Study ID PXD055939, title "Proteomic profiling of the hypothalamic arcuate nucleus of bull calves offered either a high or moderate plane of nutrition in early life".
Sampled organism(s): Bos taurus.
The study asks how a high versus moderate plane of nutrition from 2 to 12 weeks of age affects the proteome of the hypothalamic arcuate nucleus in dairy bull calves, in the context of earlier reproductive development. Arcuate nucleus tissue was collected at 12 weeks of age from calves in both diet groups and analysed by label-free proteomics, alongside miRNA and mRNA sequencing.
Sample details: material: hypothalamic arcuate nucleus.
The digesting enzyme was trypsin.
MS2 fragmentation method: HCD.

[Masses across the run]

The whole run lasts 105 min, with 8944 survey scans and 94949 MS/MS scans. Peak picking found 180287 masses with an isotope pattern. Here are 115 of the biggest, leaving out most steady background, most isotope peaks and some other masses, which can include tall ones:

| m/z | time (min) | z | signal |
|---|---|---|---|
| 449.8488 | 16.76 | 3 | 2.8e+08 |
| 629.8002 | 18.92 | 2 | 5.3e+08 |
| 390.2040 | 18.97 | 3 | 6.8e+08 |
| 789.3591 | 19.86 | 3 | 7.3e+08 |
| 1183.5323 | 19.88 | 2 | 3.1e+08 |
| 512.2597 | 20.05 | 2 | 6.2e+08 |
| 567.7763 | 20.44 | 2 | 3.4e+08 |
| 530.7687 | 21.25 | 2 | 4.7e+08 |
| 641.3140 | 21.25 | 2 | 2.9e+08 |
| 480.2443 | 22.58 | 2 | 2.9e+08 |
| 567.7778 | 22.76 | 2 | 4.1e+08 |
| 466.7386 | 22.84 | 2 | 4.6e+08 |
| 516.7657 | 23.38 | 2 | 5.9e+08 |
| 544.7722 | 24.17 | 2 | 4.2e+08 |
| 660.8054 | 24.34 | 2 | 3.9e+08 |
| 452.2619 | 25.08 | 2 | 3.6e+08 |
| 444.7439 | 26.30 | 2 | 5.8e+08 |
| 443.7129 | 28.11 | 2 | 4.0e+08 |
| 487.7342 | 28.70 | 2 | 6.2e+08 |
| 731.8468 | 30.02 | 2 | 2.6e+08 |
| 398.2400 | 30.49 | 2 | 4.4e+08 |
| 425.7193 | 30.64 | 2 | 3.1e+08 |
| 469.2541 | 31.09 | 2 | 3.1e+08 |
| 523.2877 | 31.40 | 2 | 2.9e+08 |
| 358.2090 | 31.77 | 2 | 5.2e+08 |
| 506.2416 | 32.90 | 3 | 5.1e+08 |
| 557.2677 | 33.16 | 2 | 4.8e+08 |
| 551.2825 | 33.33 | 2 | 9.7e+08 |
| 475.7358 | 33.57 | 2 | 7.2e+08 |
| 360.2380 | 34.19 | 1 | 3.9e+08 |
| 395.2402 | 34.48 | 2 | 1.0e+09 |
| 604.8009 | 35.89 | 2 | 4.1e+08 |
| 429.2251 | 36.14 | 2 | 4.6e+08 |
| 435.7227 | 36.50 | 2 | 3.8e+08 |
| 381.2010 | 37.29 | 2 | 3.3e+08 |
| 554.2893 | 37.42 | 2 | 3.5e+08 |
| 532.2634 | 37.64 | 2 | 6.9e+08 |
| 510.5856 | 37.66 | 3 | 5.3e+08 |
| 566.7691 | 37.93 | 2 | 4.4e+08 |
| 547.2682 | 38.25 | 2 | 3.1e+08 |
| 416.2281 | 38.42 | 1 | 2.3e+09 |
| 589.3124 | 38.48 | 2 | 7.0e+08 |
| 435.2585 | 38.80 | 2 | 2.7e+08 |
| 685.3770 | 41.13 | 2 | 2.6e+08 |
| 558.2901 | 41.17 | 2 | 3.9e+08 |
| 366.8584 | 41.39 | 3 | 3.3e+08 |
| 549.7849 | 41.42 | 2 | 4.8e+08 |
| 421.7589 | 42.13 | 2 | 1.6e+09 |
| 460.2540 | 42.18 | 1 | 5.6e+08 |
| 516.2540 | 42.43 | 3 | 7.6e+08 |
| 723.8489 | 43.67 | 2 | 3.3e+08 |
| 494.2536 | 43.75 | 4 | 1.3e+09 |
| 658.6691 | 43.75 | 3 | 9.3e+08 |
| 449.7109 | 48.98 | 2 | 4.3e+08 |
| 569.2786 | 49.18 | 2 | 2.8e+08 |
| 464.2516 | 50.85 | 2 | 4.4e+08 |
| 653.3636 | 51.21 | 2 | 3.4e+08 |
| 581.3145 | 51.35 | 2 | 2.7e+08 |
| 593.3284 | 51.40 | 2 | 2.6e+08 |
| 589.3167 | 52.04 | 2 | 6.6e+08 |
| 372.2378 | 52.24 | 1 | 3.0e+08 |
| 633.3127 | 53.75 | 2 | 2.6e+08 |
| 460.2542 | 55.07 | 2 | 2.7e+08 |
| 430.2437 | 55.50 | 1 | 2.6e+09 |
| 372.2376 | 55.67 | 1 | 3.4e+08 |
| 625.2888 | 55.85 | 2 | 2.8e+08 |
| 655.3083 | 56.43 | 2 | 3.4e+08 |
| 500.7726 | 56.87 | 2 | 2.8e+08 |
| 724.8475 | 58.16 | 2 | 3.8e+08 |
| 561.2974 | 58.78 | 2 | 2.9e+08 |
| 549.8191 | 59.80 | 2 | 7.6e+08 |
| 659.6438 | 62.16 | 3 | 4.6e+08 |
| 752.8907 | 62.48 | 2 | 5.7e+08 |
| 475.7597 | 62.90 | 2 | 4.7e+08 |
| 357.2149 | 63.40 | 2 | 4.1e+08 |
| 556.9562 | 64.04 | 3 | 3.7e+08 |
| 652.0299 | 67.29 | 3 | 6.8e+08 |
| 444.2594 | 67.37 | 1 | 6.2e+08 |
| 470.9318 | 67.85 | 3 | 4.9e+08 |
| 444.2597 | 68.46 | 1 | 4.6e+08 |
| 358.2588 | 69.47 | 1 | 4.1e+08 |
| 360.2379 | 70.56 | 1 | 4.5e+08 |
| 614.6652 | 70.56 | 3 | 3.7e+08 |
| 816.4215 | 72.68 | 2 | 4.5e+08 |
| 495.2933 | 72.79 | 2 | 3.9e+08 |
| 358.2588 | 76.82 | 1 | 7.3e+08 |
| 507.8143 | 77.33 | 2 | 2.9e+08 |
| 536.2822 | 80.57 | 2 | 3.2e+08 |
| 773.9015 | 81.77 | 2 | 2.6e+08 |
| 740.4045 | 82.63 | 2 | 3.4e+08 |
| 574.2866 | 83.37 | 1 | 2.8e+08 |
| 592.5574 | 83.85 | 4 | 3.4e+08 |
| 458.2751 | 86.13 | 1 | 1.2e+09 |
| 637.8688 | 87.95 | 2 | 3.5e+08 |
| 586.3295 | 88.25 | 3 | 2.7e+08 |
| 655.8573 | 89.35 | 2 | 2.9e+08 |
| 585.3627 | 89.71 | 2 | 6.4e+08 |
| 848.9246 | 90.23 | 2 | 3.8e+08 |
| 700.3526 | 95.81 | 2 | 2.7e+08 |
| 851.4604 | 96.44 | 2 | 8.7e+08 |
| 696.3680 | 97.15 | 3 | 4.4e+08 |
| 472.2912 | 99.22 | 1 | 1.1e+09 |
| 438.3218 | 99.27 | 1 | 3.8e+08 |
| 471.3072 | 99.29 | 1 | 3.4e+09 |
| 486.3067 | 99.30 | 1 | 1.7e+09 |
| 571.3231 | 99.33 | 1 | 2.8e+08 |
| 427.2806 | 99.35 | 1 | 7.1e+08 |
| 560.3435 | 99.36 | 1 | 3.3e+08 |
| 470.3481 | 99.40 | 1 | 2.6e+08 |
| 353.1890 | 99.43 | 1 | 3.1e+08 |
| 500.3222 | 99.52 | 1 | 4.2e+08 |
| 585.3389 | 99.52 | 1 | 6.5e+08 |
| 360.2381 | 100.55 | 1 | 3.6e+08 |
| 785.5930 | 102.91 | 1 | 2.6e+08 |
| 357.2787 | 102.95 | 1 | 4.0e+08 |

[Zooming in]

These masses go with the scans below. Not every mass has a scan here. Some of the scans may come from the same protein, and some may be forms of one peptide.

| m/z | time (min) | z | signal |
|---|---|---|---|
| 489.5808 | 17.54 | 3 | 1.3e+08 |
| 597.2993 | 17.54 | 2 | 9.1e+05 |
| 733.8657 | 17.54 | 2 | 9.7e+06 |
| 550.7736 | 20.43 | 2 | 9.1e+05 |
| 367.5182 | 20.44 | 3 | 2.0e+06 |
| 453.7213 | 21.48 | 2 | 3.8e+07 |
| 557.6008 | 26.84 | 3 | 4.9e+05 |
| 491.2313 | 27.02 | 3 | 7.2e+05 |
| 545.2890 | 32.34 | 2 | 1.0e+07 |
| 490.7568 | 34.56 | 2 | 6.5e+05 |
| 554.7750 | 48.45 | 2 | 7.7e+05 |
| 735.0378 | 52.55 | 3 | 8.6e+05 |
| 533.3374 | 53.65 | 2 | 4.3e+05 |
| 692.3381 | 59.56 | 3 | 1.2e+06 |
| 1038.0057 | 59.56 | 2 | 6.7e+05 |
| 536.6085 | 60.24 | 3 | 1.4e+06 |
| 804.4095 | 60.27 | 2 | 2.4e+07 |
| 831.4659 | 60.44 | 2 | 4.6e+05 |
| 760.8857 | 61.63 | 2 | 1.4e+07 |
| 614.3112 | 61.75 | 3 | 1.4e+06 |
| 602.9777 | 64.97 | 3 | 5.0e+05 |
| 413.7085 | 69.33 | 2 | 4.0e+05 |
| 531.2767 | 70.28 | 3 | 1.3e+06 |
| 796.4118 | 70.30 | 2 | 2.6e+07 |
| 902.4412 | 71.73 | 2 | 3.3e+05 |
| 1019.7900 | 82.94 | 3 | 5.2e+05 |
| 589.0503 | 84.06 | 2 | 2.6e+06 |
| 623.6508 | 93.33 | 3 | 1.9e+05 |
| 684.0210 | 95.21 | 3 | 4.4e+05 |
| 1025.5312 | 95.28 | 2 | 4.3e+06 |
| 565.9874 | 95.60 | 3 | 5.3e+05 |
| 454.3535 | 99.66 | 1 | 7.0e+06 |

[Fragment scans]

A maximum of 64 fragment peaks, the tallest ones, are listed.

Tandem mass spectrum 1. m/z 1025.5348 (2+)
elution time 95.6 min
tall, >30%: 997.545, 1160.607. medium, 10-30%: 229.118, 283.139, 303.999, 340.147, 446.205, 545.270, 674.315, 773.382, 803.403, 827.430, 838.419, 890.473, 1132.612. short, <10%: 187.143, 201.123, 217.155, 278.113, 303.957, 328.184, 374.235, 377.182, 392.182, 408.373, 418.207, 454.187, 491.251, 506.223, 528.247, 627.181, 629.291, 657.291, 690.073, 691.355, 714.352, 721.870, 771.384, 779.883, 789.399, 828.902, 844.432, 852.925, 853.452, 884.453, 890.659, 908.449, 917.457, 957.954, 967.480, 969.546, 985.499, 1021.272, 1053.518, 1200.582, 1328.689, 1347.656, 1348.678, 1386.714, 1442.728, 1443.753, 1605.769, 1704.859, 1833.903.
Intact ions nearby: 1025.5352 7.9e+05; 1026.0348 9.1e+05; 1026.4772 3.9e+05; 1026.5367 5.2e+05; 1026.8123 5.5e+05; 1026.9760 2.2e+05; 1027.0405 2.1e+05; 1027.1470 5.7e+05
Best hit: GRLDSGQLGLYPANYVEVV (confidence 99%)
Source protein: Protein kinase C and casein kinase substrate in neurons protein 1 (PACSIN1, A7MBI0)
What each peak is:
b11 1160.61
b10 997.55
internal PANYVE 674.32
y8 890.47
b15^2 803.40
a11 1132.61
b8 827.43
internal PAN 283.14
internal PANYV 545.27
internal LD 229.12
b14 1442.73
b16 1704.86
b14^2 721.87
b16^2 852.93
b9 884.45
b17^2 917.46
a10 969.55
b13 1328.69
y2 217.16
b7 714.35
y3-H2O 328.18
internal NYV 377.18
internal NYVE 506.22
b17 1833.90
y9 1053.52
b17-H2O^2 908.45
b16-NH3^2 844.43
internal LD-CO 201.12
internal NY 278.11
internal YVEV 491.25
internal YVE 392.18

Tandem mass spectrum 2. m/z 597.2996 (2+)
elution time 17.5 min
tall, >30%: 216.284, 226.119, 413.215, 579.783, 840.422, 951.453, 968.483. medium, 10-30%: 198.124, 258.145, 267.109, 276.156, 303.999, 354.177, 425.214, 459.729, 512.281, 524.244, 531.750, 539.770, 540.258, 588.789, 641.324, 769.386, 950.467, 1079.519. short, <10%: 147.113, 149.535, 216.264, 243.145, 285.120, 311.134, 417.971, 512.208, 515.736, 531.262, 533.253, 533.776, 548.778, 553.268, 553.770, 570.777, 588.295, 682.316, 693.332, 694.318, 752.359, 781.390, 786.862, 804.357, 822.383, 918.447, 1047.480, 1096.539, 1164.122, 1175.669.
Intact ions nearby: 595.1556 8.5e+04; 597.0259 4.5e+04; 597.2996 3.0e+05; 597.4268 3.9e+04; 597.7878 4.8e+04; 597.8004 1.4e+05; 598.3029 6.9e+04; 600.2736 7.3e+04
Best hit: PQQAQEVHEK (confidence 99%)
Source protein: Triosephosphate isomerase (TPI1, Q5E956)
What each peak is:
b2 226.12
y8 968.48
y7 840.42
y8-NH3 951.45
y3 413.22
b3 354.18
y9-NH3^2 540.26
y9-H2O^2 539.77
y4 512.28
a2 198.12
y2 276.16
y8-H2O 950.47
y2-H2O 258.15
precursor-NH3^2 588.79
y9-NH3 1079.52
b9^2 524.24
y5 641.32
b4 425.21
b8^2 459.73
y6 769.39
internal HE 267.11
b7 781.39
y9 1096.54
b8 918.45
y1 147.11
y6-NH3 752.36
b9-NH3^2 515.74
b9 1047.48
b6 682.32
y9^2 548.78
b5 553.27
precursor-H2O^2 588.30

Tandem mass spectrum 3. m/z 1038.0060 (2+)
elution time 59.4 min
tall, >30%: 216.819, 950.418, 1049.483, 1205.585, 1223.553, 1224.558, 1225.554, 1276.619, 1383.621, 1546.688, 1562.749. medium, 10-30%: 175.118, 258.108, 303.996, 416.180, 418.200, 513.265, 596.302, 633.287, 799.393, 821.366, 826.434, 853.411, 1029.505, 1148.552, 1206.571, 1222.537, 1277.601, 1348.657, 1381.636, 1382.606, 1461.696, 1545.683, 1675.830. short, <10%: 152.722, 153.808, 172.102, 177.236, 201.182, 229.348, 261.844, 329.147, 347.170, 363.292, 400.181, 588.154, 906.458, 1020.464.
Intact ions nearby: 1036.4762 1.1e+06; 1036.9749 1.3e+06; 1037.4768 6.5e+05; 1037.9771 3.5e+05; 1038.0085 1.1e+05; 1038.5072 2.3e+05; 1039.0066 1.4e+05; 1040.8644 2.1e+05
Best hit: AEGAALTNAAGVVESTSQAGDR (confidence 99%)
Source protein: Protein kinase C and casein kinase substrate in neurons protein 1 (PACSIN1, A7MBI0)
What each peak is:
y12 1205.59
y10 1049.48
y13 1276.62
y9 950.42
y16 1562.75
y15 1461.70
y8 821.37
y1 175.12
b3 258.11
b9 799.39
y6 633.29
precursor-NH3^2 1029.51
b10-NH3 853.41
y4 418.20
y17 1675.83
b6 513.27
b7-H2O 596.30
y11 1148.55
b4 329.15
y3 347.17
b5 400.18

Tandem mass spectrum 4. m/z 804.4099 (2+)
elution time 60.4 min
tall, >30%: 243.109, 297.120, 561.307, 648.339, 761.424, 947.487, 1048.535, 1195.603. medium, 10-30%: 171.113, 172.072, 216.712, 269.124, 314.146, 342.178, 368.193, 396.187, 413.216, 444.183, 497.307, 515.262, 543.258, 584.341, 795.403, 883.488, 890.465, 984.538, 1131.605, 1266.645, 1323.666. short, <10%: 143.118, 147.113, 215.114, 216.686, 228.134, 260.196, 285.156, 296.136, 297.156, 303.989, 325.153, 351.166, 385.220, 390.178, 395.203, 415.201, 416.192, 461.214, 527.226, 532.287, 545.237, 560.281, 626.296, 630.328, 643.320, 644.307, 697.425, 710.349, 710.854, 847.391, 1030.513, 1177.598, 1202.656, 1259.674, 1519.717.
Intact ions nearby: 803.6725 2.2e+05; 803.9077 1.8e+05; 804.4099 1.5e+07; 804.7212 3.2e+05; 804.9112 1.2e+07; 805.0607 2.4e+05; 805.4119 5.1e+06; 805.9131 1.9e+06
Best hit: VANGAFTGEISPGM(ox)IK (confidence 99%)
Source protein: Triosephosphate isomerase (TPI1, Q5E956)
What each peak is:
y10 1048.54
y11 1195.60
y5 561.31
y9 947.49
y6 648.34
internal ANG 243.11
y7 761.42
y11-CH4SO 1131.61
y10-CH4SO 984.54
y9-CH4SO 883.49
b4 342.18
y13 1323.67
b5-NH3 396.19
y5-CH4SO 497.31
internal ANGA 314.15
y8 890.47
y12 1266.65
b2 171.11
b5 413.22
internal NG 172.07
b6-NH3 543.26
precursor-H2O^2 795.40
y6-CH4SO 584.34
a2 143.12
b3 285.16
a5 385.22
y11-H2O 1177.60
y7-CH4SO 697.43
y2 260.20
b7-H2O 643.32
a6 532.29
b6 560.28
internal NGAF 390.18
b9 847.39
b7-NH3 644.31
y1 147.11
b4-NH3 325.15
internal PGM(ox)I 415.20
b5-H2O 395.20
y14-H2O^2 13C 710.85
y14-H2O^2 710.35
y6-H2O 630.33

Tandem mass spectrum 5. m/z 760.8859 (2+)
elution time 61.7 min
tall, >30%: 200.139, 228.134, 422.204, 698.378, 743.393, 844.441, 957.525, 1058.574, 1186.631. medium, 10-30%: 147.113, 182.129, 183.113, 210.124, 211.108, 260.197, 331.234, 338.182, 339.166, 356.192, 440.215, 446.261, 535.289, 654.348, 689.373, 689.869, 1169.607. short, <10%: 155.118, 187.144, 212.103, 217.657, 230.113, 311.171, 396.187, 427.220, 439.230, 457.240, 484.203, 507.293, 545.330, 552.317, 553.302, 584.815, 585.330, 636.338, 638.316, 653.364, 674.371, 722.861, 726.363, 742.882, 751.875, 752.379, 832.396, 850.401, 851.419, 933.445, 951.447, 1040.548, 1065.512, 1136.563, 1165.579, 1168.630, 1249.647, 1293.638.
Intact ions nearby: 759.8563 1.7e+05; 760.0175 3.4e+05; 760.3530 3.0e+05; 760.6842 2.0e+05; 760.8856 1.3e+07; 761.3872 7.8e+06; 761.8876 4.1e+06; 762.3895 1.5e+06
Best hit: unidentified

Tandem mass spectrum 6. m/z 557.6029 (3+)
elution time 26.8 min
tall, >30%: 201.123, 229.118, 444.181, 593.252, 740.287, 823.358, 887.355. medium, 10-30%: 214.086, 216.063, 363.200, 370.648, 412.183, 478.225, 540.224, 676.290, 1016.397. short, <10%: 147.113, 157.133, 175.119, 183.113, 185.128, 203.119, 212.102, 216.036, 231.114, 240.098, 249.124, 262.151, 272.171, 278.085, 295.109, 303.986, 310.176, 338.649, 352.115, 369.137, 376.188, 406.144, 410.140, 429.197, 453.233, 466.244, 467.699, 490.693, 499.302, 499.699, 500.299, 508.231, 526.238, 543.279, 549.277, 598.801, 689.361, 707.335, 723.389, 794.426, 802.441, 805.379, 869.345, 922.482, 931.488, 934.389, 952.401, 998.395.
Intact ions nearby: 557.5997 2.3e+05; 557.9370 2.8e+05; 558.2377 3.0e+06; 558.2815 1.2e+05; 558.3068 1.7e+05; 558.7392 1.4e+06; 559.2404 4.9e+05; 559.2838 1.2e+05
Best hit: EQEAQYQASHPNLR (confidence 90%)
Source protein: Synaptosomal-associated protein 29 (SNAP29, Q0II86)
What each peak is:
y4 499.30
y1 175.12
b2-H2O 240.10
y7 794.43
y9^2 543.28
y10-NH3^2 598.80
y6 723.39
y8-NH3^2 453.23
y8 922.48
y12^2 707.34
b3-H2O 369.14
Further peaks fit a co-eluting peptide: VEFM(ox)DDTSR, charge 2, m/z 558.24; its peaks: b2 229.12, y2 262.15, y3 363.20, b3 376.19, y4 478.23, y5 593.25, y6 740.29, y7 887.36, y8 1016.40

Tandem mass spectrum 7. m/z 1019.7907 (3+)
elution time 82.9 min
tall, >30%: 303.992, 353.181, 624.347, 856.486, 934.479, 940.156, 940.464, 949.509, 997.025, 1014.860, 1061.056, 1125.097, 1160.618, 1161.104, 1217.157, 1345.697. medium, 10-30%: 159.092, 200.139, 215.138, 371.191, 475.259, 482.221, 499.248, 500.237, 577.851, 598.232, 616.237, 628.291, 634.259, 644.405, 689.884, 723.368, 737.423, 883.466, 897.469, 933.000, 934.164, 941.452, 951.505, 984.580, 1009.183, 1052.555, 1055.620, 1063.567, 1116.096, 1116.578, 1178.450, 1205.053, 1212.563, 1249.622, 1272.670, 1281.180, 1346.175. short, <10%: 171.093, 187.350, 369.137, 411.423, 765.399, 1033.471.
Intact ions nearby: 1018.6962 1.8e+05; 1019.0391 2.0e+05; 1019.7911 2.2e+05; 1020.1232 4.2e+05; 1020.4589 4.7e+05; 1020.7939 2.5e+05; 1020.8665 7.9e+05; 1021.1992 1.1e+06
Best hit: STSGPGM(ox)PM(ox)NWPQFEEWNPDLPHTAAK (confidence 90%)
Source protein: Protein kinase C and casein kinase substrate in neurons protein 1 (PACSIN1, A7MBI0)
What each peak is:
y9 949.51
y16^2 940.46
y6 624.35
y9^2 475.26
y7 737.42
y20^2 1212.56
y10 1063.57
b11 1178.45
b7 634.26
W immonium 159.09
b7-H2O 616.24
y11 1249.62
y2-H2O 200.14
y17^2 1033.47

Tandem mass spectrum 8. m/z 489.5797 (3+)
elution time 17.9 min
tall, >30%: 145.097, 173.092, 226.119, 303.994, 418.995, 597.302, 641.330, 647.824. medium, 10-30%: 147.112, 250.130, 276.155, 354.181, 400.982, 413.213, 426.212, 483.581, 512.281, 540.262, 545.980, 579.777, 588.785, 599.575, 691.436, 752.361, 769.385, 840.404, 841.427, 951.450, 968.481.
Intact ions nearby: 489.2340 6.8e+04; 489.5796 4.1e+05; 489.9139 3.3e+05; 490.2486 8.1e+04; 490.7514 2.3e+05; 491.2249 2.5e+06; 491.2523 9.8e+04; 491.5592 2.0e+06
Against scan 2, the neutral mass is about 273.13 Da heavier. The two peak together, so the shorter may have broken off the longer in the ion source. The peaks in common include that scan's y1, y2, y3, y4, y5, y6 and y8.
Best hit: TATPQQAQEVHEK (confidence 99%)
Source protein: Triosephosphate isomerase (TPI1, Q5E956)
What each peak is:
a2 145.10
y10^2 597.30
b2 173.09
y11^2 647.82
internal PQ 226.12
y5 641.33
y3 413.21
y8 968.48
y8-NH3 951.45
y6 769.39
y9-NH3^2 540.26
y6-NH3 752.36
y2 276.16
y10-NH3^2 588.79
y4 512.28
precursor-H2O^3 483.58
y1 147.11

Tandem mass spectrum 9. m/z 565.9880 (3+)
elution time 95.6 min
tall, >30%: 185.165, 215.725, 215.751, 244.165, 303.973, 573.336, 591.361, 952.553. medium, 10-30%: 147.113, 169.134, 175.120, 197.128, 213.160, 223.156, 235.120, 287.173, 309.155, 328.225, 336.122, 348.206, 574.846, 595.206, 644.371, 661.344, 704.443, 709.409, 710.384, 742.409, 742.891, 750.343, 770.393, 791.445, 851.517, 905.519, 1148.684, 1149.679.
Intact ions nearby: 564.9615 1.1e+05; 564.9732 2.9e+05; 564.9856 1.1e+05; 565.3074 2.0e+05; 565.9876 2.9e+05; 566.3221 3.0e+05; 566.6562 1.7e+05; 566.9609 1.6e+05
Best hit: IVYGDPVTFLPHLPK (confidence 99%)
Source protein: E3 ubiquitin-protein ligase RNF213 (LOC509283, A0A3Q1LV49)
What each peak is:
a2 185.17
y5 591.36
y8 952.55
y2 244.17
b2 213.16
internal PV 197.13
y10^2 574.85
y7 851.52
internal PV-CO 169.13
internal LPH 348.21
y13^2 742.41
internal PH 235.12
b12-H2O^2 661.34
y1 147.11
internal YGD 336.12
y6 704.44
y10 13C 1149.68
y10 1148.68

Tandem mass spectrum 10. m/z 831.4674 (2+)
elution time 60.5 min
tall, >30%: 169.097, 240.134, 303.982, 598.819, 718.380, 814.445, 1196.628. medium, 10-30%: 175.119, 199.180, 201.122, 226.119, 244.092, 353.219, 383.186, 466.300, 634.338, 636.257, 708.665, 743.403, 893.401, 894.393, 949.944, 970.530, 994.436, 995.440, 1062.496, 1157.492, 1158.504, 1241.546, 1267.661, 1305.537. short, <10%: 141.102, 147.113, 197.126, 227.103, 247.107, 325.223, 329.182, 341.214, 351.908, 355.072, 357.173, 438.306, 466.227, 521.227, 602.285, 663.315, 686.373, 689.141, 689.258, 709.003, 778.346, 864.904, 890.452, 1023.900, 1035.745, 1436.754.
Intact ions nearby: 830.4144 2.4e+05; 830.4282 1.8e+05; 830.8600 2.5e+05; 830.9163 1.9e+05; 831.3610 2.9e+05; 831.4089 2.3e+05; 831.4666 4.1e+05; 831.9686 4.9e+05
Best hit: LLPAAPEGVAGPQSNLK (confidence 99%)
Source protein: E3 ubiquitin-protein ligase RNF213 (LOC509283, A0A3Q1LV49)
What each peak is:
y12 1196.63
y15^2 718.38
internal PAA 240.13
y12^2 598.82
y8 814.45
y7 743.40
internal LPAA 353.22
b5 466.30
y10 970.53
y13^2 634.34
internal AGP 226.12
y13 1267.66
a2 199.18
y1 147.11
internal PAAPE 466.23
y6 686.37
internal EGVA 357.17
a5 438.31

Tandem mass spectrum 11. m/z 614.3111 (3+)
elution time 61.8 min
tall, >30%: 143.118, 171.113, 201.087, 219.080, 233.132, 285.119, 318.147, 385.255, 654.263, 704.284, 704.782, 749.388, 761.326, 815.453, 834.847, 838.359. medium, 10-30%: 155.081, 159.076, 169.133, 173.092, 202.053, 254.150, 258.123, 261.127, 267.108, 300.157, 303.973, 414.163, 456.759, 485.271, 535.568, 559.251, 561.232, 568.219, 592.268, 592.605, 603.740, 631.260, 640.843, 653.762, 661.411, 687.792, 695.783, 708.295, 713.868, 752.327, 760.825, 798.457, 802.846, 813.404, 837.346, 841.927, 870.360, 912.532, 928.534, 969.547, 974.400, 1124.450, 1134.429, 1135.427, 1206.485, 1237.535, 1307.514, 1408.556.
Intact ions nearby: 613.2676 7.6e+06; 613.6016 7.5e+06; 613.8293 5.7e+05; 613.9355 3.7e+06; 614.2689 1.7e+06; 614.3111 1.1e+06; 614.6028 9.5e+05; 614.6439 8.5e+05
Best hit: ASGGAAEQEELHYIPIR (confidence 90%)
Source protein: Serine/threonine-protein kinase Nek9 (NEK9, F1MM88)
What each peak is:
y3 385.26
y12^2 749.39
y15^2 841.93
y11^2 713.87
y6 798.46
b2 159.08

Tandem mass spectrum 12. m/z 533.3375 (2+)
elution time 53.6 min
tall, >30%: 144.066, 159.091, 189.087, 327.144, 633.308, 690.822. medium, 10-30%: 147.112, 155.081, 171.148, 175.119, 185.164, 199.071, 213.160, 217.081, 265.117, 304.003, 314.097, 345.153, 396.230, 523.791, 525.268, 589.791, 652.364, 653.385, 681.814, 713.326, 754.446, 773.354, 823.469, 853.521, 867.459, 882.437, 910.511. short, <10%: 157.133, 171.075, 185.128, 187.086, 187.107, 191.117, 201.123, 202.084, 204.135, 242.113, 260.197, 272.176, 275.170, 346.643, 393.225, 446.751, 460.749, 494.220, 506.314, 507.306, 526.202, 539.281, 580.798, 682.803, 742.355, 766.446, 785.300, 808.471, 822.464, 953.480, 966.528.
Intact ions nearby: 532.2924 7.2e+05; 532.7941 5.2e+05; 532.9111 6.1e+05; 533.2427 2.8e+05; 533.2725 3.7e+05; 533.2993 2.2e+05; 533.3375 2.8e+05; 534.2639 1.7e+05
Best hit: VLVTPQAPLK (confidence 90%)
Source protein: E3 ubiquitin-protein ligase RNF213 (LOC509283, A0A3Q1LV49)
What each peak is:
y6 653.39
a2 185.16
y7 754.45
y8 853.52
b2 213.16
y1 147.11
y2 260.20
Further peaks fit a co-eluting peptide: GPSGLLTYAGK, charge 2, m/z 532.29; its peaks: b2 155.08, y2 204.14, b3 242.11, y3 275.17, y5 539.28, y6 652.36

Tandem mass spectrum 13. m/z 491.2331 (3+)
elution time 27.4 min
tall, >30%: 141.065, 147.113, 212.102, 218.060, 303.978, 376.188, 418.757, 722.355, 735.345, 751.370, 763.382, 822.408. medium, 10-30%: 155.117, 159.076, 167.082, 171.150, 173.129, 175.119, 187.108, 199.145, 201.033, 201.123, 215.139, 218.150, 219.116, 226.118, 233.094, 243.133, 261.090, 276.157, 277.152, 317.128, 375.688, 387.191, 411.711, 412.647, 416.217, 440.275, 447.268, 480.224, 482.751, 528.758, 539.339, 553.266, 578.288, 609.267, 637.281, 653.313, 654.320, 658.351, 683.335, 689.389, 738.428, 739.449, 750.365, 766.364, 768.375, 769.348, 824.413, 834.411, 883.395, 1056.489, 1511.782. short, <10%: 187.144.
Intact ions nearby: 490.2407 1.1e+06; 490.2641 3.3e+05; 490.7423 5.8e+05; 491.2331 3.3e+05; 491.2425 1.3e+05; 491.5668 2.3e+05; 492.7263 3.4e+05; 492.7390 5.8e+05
Best hit: GC(cam)VVTSVESHPDGK (confidence 90%)
Source protein: Pleckstrin (PLEK, F1MRZ8)
What each peak is:
y1 147.11
b2 218.06
y4 416.22
y2-NH3 187.11
y7 769.35
y10^2 528.76
b3 317.13
y5 553.27
y11^2 578.29
b10 1056.49

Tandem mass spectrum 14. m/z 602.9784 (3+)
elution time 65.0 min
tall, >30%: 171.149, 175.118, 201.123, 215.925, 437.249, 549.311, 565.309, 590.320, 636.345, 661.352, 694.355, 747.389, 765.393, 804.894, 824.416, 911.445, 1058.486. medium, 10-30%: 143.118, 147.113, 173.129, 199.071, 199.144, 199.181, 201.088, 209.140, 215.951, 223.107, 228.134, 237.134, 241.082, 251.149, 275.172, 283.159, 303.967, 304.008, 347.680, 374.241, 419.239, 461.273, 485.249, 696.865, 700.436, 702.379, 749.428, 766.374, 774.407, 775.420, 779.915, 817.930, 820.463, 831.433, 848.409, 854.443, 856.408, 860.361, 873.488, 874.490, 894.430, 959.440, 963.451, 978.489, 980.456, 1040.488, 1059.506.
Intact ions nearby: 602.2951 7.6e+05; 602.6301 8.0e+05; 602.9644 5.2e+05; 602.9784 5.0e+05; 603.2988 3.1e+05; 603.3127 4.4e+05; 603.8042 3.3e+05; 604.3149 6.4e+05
Best hit: VVDEREQMAISGGFIR (confidence 99%)
Source protein: Synaptosomal-associated protein 25 (SNAP25, Q17QQ3)
What each peak is:
y6 636.35
y14^2 804.89
a2 171.15
y5 549.31
b9 1058.49
y13^2 747.39
y1 175.12
b9-H2O 1040.49
y7 749.43
b2 199.14
b7 856.41
y8 820.46
Further peaks fit a co-eluting peptide: HVSIQEAESYAESVGAK, charge 3, m/z 602.30; its peaks: y1 147.11, b2 237.13, y3 275.17, y4 374.24, b4 437.25, y5 461.27, b5 565.31, y7 661.35, b6 694.36, y8 824.42, b8 894.43, y9 911.45

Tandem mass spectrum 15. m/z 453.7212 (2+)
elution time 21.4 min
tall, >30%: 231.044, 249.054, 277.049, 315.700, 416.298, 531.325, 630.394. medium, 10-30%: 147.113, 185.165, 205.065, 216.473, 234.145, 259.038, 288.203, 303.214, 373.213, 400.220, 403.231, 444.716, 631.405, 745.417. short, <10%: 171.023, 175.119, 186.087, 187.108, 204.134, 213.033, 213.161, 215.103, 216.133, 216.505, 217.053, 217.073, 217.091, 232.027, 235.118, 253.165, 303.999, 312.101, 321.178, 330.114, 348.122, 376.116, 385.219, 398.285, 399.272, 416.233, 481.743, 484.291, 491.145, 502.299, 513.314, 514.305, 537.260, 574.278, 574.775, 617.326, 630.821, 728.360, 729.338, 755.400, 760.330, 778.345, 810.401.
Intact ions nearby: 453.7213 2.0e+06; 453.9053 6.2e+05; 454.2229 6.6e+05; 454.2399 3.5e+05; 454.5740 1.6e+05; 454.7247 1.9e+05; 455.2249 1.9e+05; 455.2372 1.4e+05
Best hit: (ac)-M(ox)ADDLKR (confidence 95%)
Source protein: Ragulator complex protein LAMTOR3 (LAMTOR3, Q17QQ1)
What each peak is:
y4 531.33
y3 416.30
precursor-H2O^2 444.72
y2 303.21
y1 175.12
y4-H2O 513.31
b3 376.12
b4 491.15
y3-NH3 399.27
a3 348.12
y3-H2O 398.29

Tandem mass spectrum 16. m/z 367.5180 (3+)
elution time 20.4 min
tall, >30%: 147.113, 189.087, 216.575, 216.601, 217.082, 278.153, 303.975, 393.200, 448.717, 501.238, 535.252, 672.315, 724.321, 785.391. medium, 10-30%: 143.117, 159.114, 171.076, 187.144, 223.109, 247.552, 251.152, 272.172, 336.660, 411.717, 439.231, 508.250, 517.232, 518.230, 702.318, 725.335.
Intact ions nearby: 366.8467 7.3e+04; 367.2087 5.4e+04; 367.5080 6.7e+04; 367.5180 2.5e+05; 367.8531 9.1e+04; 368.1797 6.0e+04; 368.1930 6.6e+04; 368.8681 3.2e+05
Best hit: VSELHQEMK (confidence 99%)
Source protein: Protein kinase C and casein kinase substrate in neurons protein 1 (PACSIN1, A7MBI0)
What each peak is:
y8^2 501.24
internal SE 217.08
y1 147.11
y6^2 393.20
y5 672.32
internal SE-CO 189.09
y6 785.39
y2 278.15
y4 535.25
y7-H2O^2 448.72
a2 159.11
y5^2 336.66
y4-NH3 518.23
internal ELHQ 508.25
internal LH 251.15

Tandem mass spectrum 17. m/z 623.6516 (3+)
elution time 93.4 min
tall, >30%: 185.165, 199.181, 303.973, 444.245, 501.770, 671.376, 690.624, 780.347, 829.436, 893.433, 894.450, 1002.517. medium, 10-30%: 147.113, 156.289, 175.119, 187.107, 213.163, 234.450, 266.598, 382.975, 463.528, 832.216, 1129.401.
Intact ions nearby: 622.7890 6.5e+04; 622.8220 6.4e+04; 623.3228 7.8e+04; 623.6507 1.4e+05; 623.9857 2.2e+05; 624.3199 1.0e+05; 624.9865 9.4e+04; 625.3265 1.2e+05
Best hit: DDIHALDIFSANLPEAK (confidence 90%)
Source protein: E3 ubiquitin-protein ligase RNF213 (LOC509283, A0A3Q1LV49)
What each peak is:
b7 780.35
y4 444.25
y8 829.44
b8 893.43
y6 671.38
y1 147.11

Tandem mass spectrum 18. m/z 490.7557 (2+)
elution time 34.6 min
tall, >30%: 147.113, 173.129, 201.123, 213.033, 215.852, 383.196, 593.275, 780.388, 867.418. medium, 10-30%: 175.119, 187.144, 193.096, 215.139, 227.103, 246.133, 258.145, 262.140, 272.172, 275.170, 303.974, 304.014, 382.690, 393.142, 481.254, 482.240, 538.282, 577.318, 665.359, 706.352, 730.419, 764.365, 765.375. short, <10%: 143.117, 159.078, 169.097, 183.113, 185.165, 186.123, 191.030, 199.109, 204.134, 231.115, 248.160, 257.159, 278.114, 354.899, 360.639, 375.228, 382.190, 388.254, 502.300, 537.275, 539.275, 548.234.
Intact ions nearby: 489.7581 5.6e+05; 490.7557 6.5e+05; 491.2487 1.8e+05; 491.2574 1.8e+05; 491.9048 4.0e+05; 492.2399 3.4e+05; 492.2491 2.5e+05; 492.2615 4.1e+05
Best hit: ISYNDLQK (confidence 95%)
Source protein: E3 ubiquitin-protein ligase RNF213 (LOC509283, A0A3Q1LV49)
What each peak is:
y7 867.42
y6 780.39
a2 173.13
b2 201.12
y1 147.11
precursor-NH3^2 482.24
y2-NH3 258.15
b6 706.35
y2 275.17
internal YND 393.14
y3 388.25
y2-H2O 257.16
y6-NH3^2 382.19
b2-H2O 183.11

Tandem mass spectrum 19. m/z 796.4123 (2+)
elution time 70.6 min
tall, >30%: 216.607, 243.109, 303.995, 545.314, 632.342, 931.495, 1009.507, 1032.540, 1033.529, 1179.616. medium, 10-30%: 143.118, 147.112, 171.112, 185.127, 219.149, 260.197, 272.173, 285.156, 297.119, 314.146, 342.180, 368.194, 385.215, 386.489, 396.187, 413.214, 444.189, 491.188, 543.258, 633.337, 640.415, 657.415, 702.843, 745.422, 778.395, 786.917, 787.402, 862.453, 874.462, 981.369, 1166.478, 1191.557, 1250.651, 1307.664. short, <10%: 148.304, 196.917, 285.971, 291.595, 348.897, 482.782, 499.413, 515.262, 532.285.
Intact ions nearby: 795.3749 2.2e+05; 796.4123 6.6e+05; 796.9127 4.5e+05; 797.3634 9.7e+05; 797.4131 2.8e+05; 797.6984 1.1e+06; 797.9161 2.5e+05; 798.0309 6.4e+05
Against scan 4, the neutral mass is about 16.00 Da lighter. The peaks in common include scan 4's b2, b3, b4, b5, y1 and y2. Shifted by that mass: that scan's y5 to 545.31, y6 to 632.34, y7 to 745.42, y8 to 874.46, y9 to 931.50.
Best hit: VANGAFTGEISPGMIK (confidence 99%)
Source protein: Triosephosphate isomerase (TPI1, Q5E956)
What each peak is:
y10 1032.54
y11 1179.62
y9 931.50
y5 545.31
y6 632.34
internal ANG 243.11
y7 745.42
b5 413.21
y1 147.11
b4 342.18
b6-NH3 543.26
y13 1307.66
y14-NH3^2 702.84
internal ANGA 314.15
y8 874.46
b2 171.11
y2 260.20
y12 1250.65
b5-NH3 396.19
b3 285.16
precursor-H2O^2 787.40
a2 143.12

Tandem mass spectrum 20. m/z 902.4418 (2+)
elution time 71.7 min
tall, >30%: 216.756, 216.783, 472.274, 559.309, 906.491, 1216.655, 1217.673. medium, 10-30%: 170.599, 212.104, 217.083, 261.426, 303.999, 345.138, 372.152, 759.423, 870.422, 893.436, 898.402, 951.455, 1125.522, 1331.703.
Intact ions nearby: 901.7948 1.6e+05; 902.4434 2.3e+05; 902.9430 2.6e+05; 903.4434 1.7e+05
Best hit: TDAGENPNVFSLSPVEK (confidence 90%)
Source protein: Phosphatidylinositol transfer protein membrane associated 2 (PITPNM2, A0A3Q1MUM3)
What each peak is:
y11 1216.66
y8 906.49
y5 559.31
y4 472.27
y7 759.42
b9 898.40
internal NP 212.10
b4 345.14
precursor-H2O^2 893.44
internal AGEN 372.15
b2 217.08

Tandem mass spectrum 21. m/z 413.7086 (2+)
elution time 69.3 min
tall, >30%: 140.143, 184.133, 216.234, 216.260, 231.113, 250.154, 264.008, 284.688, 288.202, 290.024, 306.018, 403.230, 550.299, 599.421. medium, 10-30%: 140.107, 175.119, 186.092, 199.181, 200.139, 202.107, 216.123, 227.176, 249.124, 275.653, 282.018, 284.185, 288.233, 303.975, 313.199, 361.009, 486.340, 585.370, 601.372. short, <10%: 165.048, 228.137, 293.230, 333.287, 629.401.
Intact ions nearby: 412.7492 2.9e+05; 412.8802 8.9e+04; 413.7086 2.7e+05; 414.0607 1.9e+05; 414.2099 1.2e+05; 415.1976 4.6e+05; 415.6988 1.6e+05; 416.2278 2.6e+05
Best hit: no reliable match

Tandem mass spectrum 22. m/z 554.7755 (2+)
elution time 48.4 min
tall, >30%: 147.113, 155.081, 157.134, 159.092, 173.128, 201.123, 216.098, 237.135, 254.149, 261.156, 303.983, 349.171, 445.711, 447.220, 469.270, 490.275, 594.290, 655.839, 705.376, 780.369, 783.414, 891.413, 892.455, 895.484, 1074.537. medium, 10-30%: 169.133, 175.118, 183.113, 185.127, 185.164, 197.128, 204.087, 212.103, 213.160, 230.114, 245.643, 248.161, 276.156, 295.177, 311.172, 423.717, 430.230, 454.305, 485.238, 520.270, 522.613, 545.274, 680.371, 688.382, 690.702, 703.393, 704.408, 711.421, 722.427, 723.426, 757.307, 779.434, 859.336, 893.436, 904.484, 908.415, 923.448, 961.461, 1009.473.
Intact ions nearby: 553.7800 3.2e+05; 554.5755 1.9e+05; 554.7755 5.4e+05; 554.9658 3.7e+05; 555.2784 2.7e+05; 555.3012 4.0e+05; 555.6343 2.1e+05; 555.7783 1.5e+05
Best hit: VTQWFADNK (confidence 99%)
Source protein: Tetraspanin (TSPAN9, A0A3Q1LXV0)
What each peak is:
y6 780.37
y2 261.16
y1 147.11
y5 594.29
y4 447.22
y7-H2O^2 445.71
b2 201.12
a2 173.13
W immonium 159.09
y8 1009.47
b2-H2O 183.11
b3-H2O 311.17

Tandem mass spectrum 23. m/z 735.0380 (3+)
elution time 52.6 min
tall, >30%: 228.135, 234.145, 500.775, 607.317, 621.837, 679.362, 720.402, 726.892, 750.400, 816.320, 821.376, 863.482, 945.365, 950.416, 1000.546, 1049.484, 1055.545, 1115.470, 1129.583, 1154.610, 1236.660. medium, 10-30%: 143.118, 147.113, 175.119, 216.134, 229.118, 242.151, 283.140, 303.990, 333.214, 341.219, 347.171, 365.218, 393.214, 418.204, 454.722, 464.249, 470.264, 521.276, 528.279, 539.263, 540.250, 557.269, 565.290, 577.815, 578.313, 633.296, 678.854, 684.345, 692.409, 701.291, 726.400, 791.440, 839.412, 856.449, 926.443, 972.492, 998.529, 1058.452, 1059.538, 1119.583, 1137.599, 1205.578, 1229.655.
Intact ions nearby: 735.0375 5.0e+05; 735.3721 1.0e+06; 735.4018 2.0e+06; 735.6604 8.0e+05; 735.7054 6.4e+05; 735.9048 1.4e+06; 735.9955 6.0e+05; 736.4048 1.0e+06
Against scan 3, the neutral mass is about 128.09 Da heavier. Shared peaks include that scan's y1, y3, y4, y6, y8, y9, y10 and y12. Moved by the same mass: that scan's b5 to 528.28 (b6 here).
Best hit: KAEGAALTNAAGVVESTSQAGDR (confidence 99%)
Source protein: Protein kinase C and casein kinase substrate in neurons protein 1 (PACSIN1, A7MBI0)
What each peak is:
y9 950.42
y8 821.38
internal AGV 228.14
y10 1049.48
b12 1055.55
b14-NH3 1236.66
b13 1154.61
y6 633.30
b6 528.28
b10^2 464.25
b11 998.53
y4 418.20
y1 175.12
b13-NH3 1137.60
y12 1205.58
b13^2 577.82
y3 347.17
b9 856.45

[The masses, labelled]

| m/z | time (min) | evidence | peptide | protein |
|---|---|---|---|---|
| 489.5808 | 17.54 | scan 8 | TATPQQAQEVHEK | TPI1 |
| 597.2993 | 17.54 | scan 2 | PQQAQEVHEK | TPI1 |
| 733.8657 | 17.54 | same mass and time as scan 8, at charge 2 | TATPQQAQEVHEK | TPI1 |
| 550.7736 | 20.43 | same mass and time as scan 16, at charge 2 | VSELHQEMK | PACSIN1 |
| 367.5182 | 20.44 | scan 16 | VSELHQEMK | PACSIN1 |
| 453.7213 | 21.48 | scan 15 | (ac)-M(ox)ADDLKR | LAMTOR3 |
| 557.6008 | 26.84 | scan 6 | EQEAQYQASHPNLR | SNAP29 |
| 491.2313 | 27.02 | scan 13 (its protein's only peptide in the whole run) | GC(cam)VVTSVESHPDGK | PLEK (rests on one peptide) |
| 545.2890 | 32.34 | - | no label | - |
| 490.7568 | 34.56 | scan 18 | ISYNDLQK | E3 ubiquitin-protein ligase RNF213 (A0A3Q1LV49) |
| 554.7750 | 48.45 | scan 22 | VTQWFADNK | TSPAN9 |
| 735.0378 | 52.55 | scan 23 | KAEGAALTNAAGVVESTSQAGDR | PACSIN1 |
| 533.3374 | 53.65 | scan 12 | VLVTPQAPLK | E3 ubiquitin-protein ligase RNF213 (A0A3Q1LV49) |
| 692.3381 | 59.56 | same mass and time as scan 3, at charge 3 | AEGAALTNAAGVVESTSQAGDR | PACSIN1 |
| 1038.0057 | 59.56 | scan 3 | AEGAALTNAAGVVESTSQAGDR | PACSIN1 |
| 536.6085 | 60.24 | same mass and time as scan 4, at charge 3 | VANGAFTGEISPGM(ox)IK | TPI1 |
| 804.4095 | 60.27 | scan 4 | VANGAFTGEISPGM(ox)IK | TPI1 |
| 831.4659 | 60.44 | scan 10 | LLPAAPEGVAGPQSNLK | E3 ubiquitin-protein ligase RNF213 (A0A3Q1LV49) |
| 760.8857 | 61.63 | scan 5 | no label | - |
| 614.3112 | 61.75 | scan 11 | ASGGAAEQEELHYIPIR | NEK9 |
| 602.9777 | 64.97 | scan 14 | VVDEREQMAISGGFIR | SNAP25 |
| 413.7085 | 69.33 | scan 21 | no label | - |
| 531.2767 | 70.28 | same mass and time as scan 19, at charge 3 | VANGAFTGEISPGMIK | TPI1 |
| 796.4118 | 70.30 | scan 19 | VANGAFTGEISPGMIK | TPI1 |
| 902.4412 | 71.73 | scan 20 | TDAGENPNVFSLSPVEK | PITPNM2 |
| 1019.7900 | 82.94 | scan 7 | STSGPGM(ox)PM(ox)NWPQFEEWNPDLPHTAAK | PACSIN1 |
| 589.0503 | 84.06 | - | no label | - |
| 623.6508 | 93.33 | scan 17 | DDIHALDIFSANLPEAK | E3 ubiquitin-protein ligase RNF213 (A0A3Q1LV49) |
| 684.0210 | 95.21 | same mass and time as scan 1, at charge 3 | GRLDSGQLGLYPANYVEVV | PACSIN1 |
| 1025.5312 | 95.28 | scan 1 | GRLDSGQLGLYPANYVEVV | PACSIN1 |
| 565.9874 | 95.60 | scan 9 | IVYGDPVTFLPHLPK | E3 ubiquitin-protein ligase RNF213 (A0A3Q1LV49) |
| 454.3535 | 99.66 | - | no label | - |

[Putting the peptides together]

- Scans 1, 3, 7, 16 and 23: 5 peptides of Protein kinase C and casein kinase substrate in neurons protein 1 (PACSIN1, A7MBI0). These scans cover residues 94-102, 289-315, 322-344 and 426-444 of its 444 residues.
- Scans 2, 4, 8 and 19: 3 peptides of Triosephosphate isomerase (TPI1, Q5E956). These scans cover residues 70-85 and 176-188 of its 249 residues.
- Scans 9, 10, 12, 17 and 18: 5 peptides of E3 ubiquitin-protein ligase RNF213 (LOC509283, A0A3Q1LV49). These scans cover residues 36-52, 1067-1074, 1990-1999, 3032-3048 and 4741-4755 of its 5229 residues.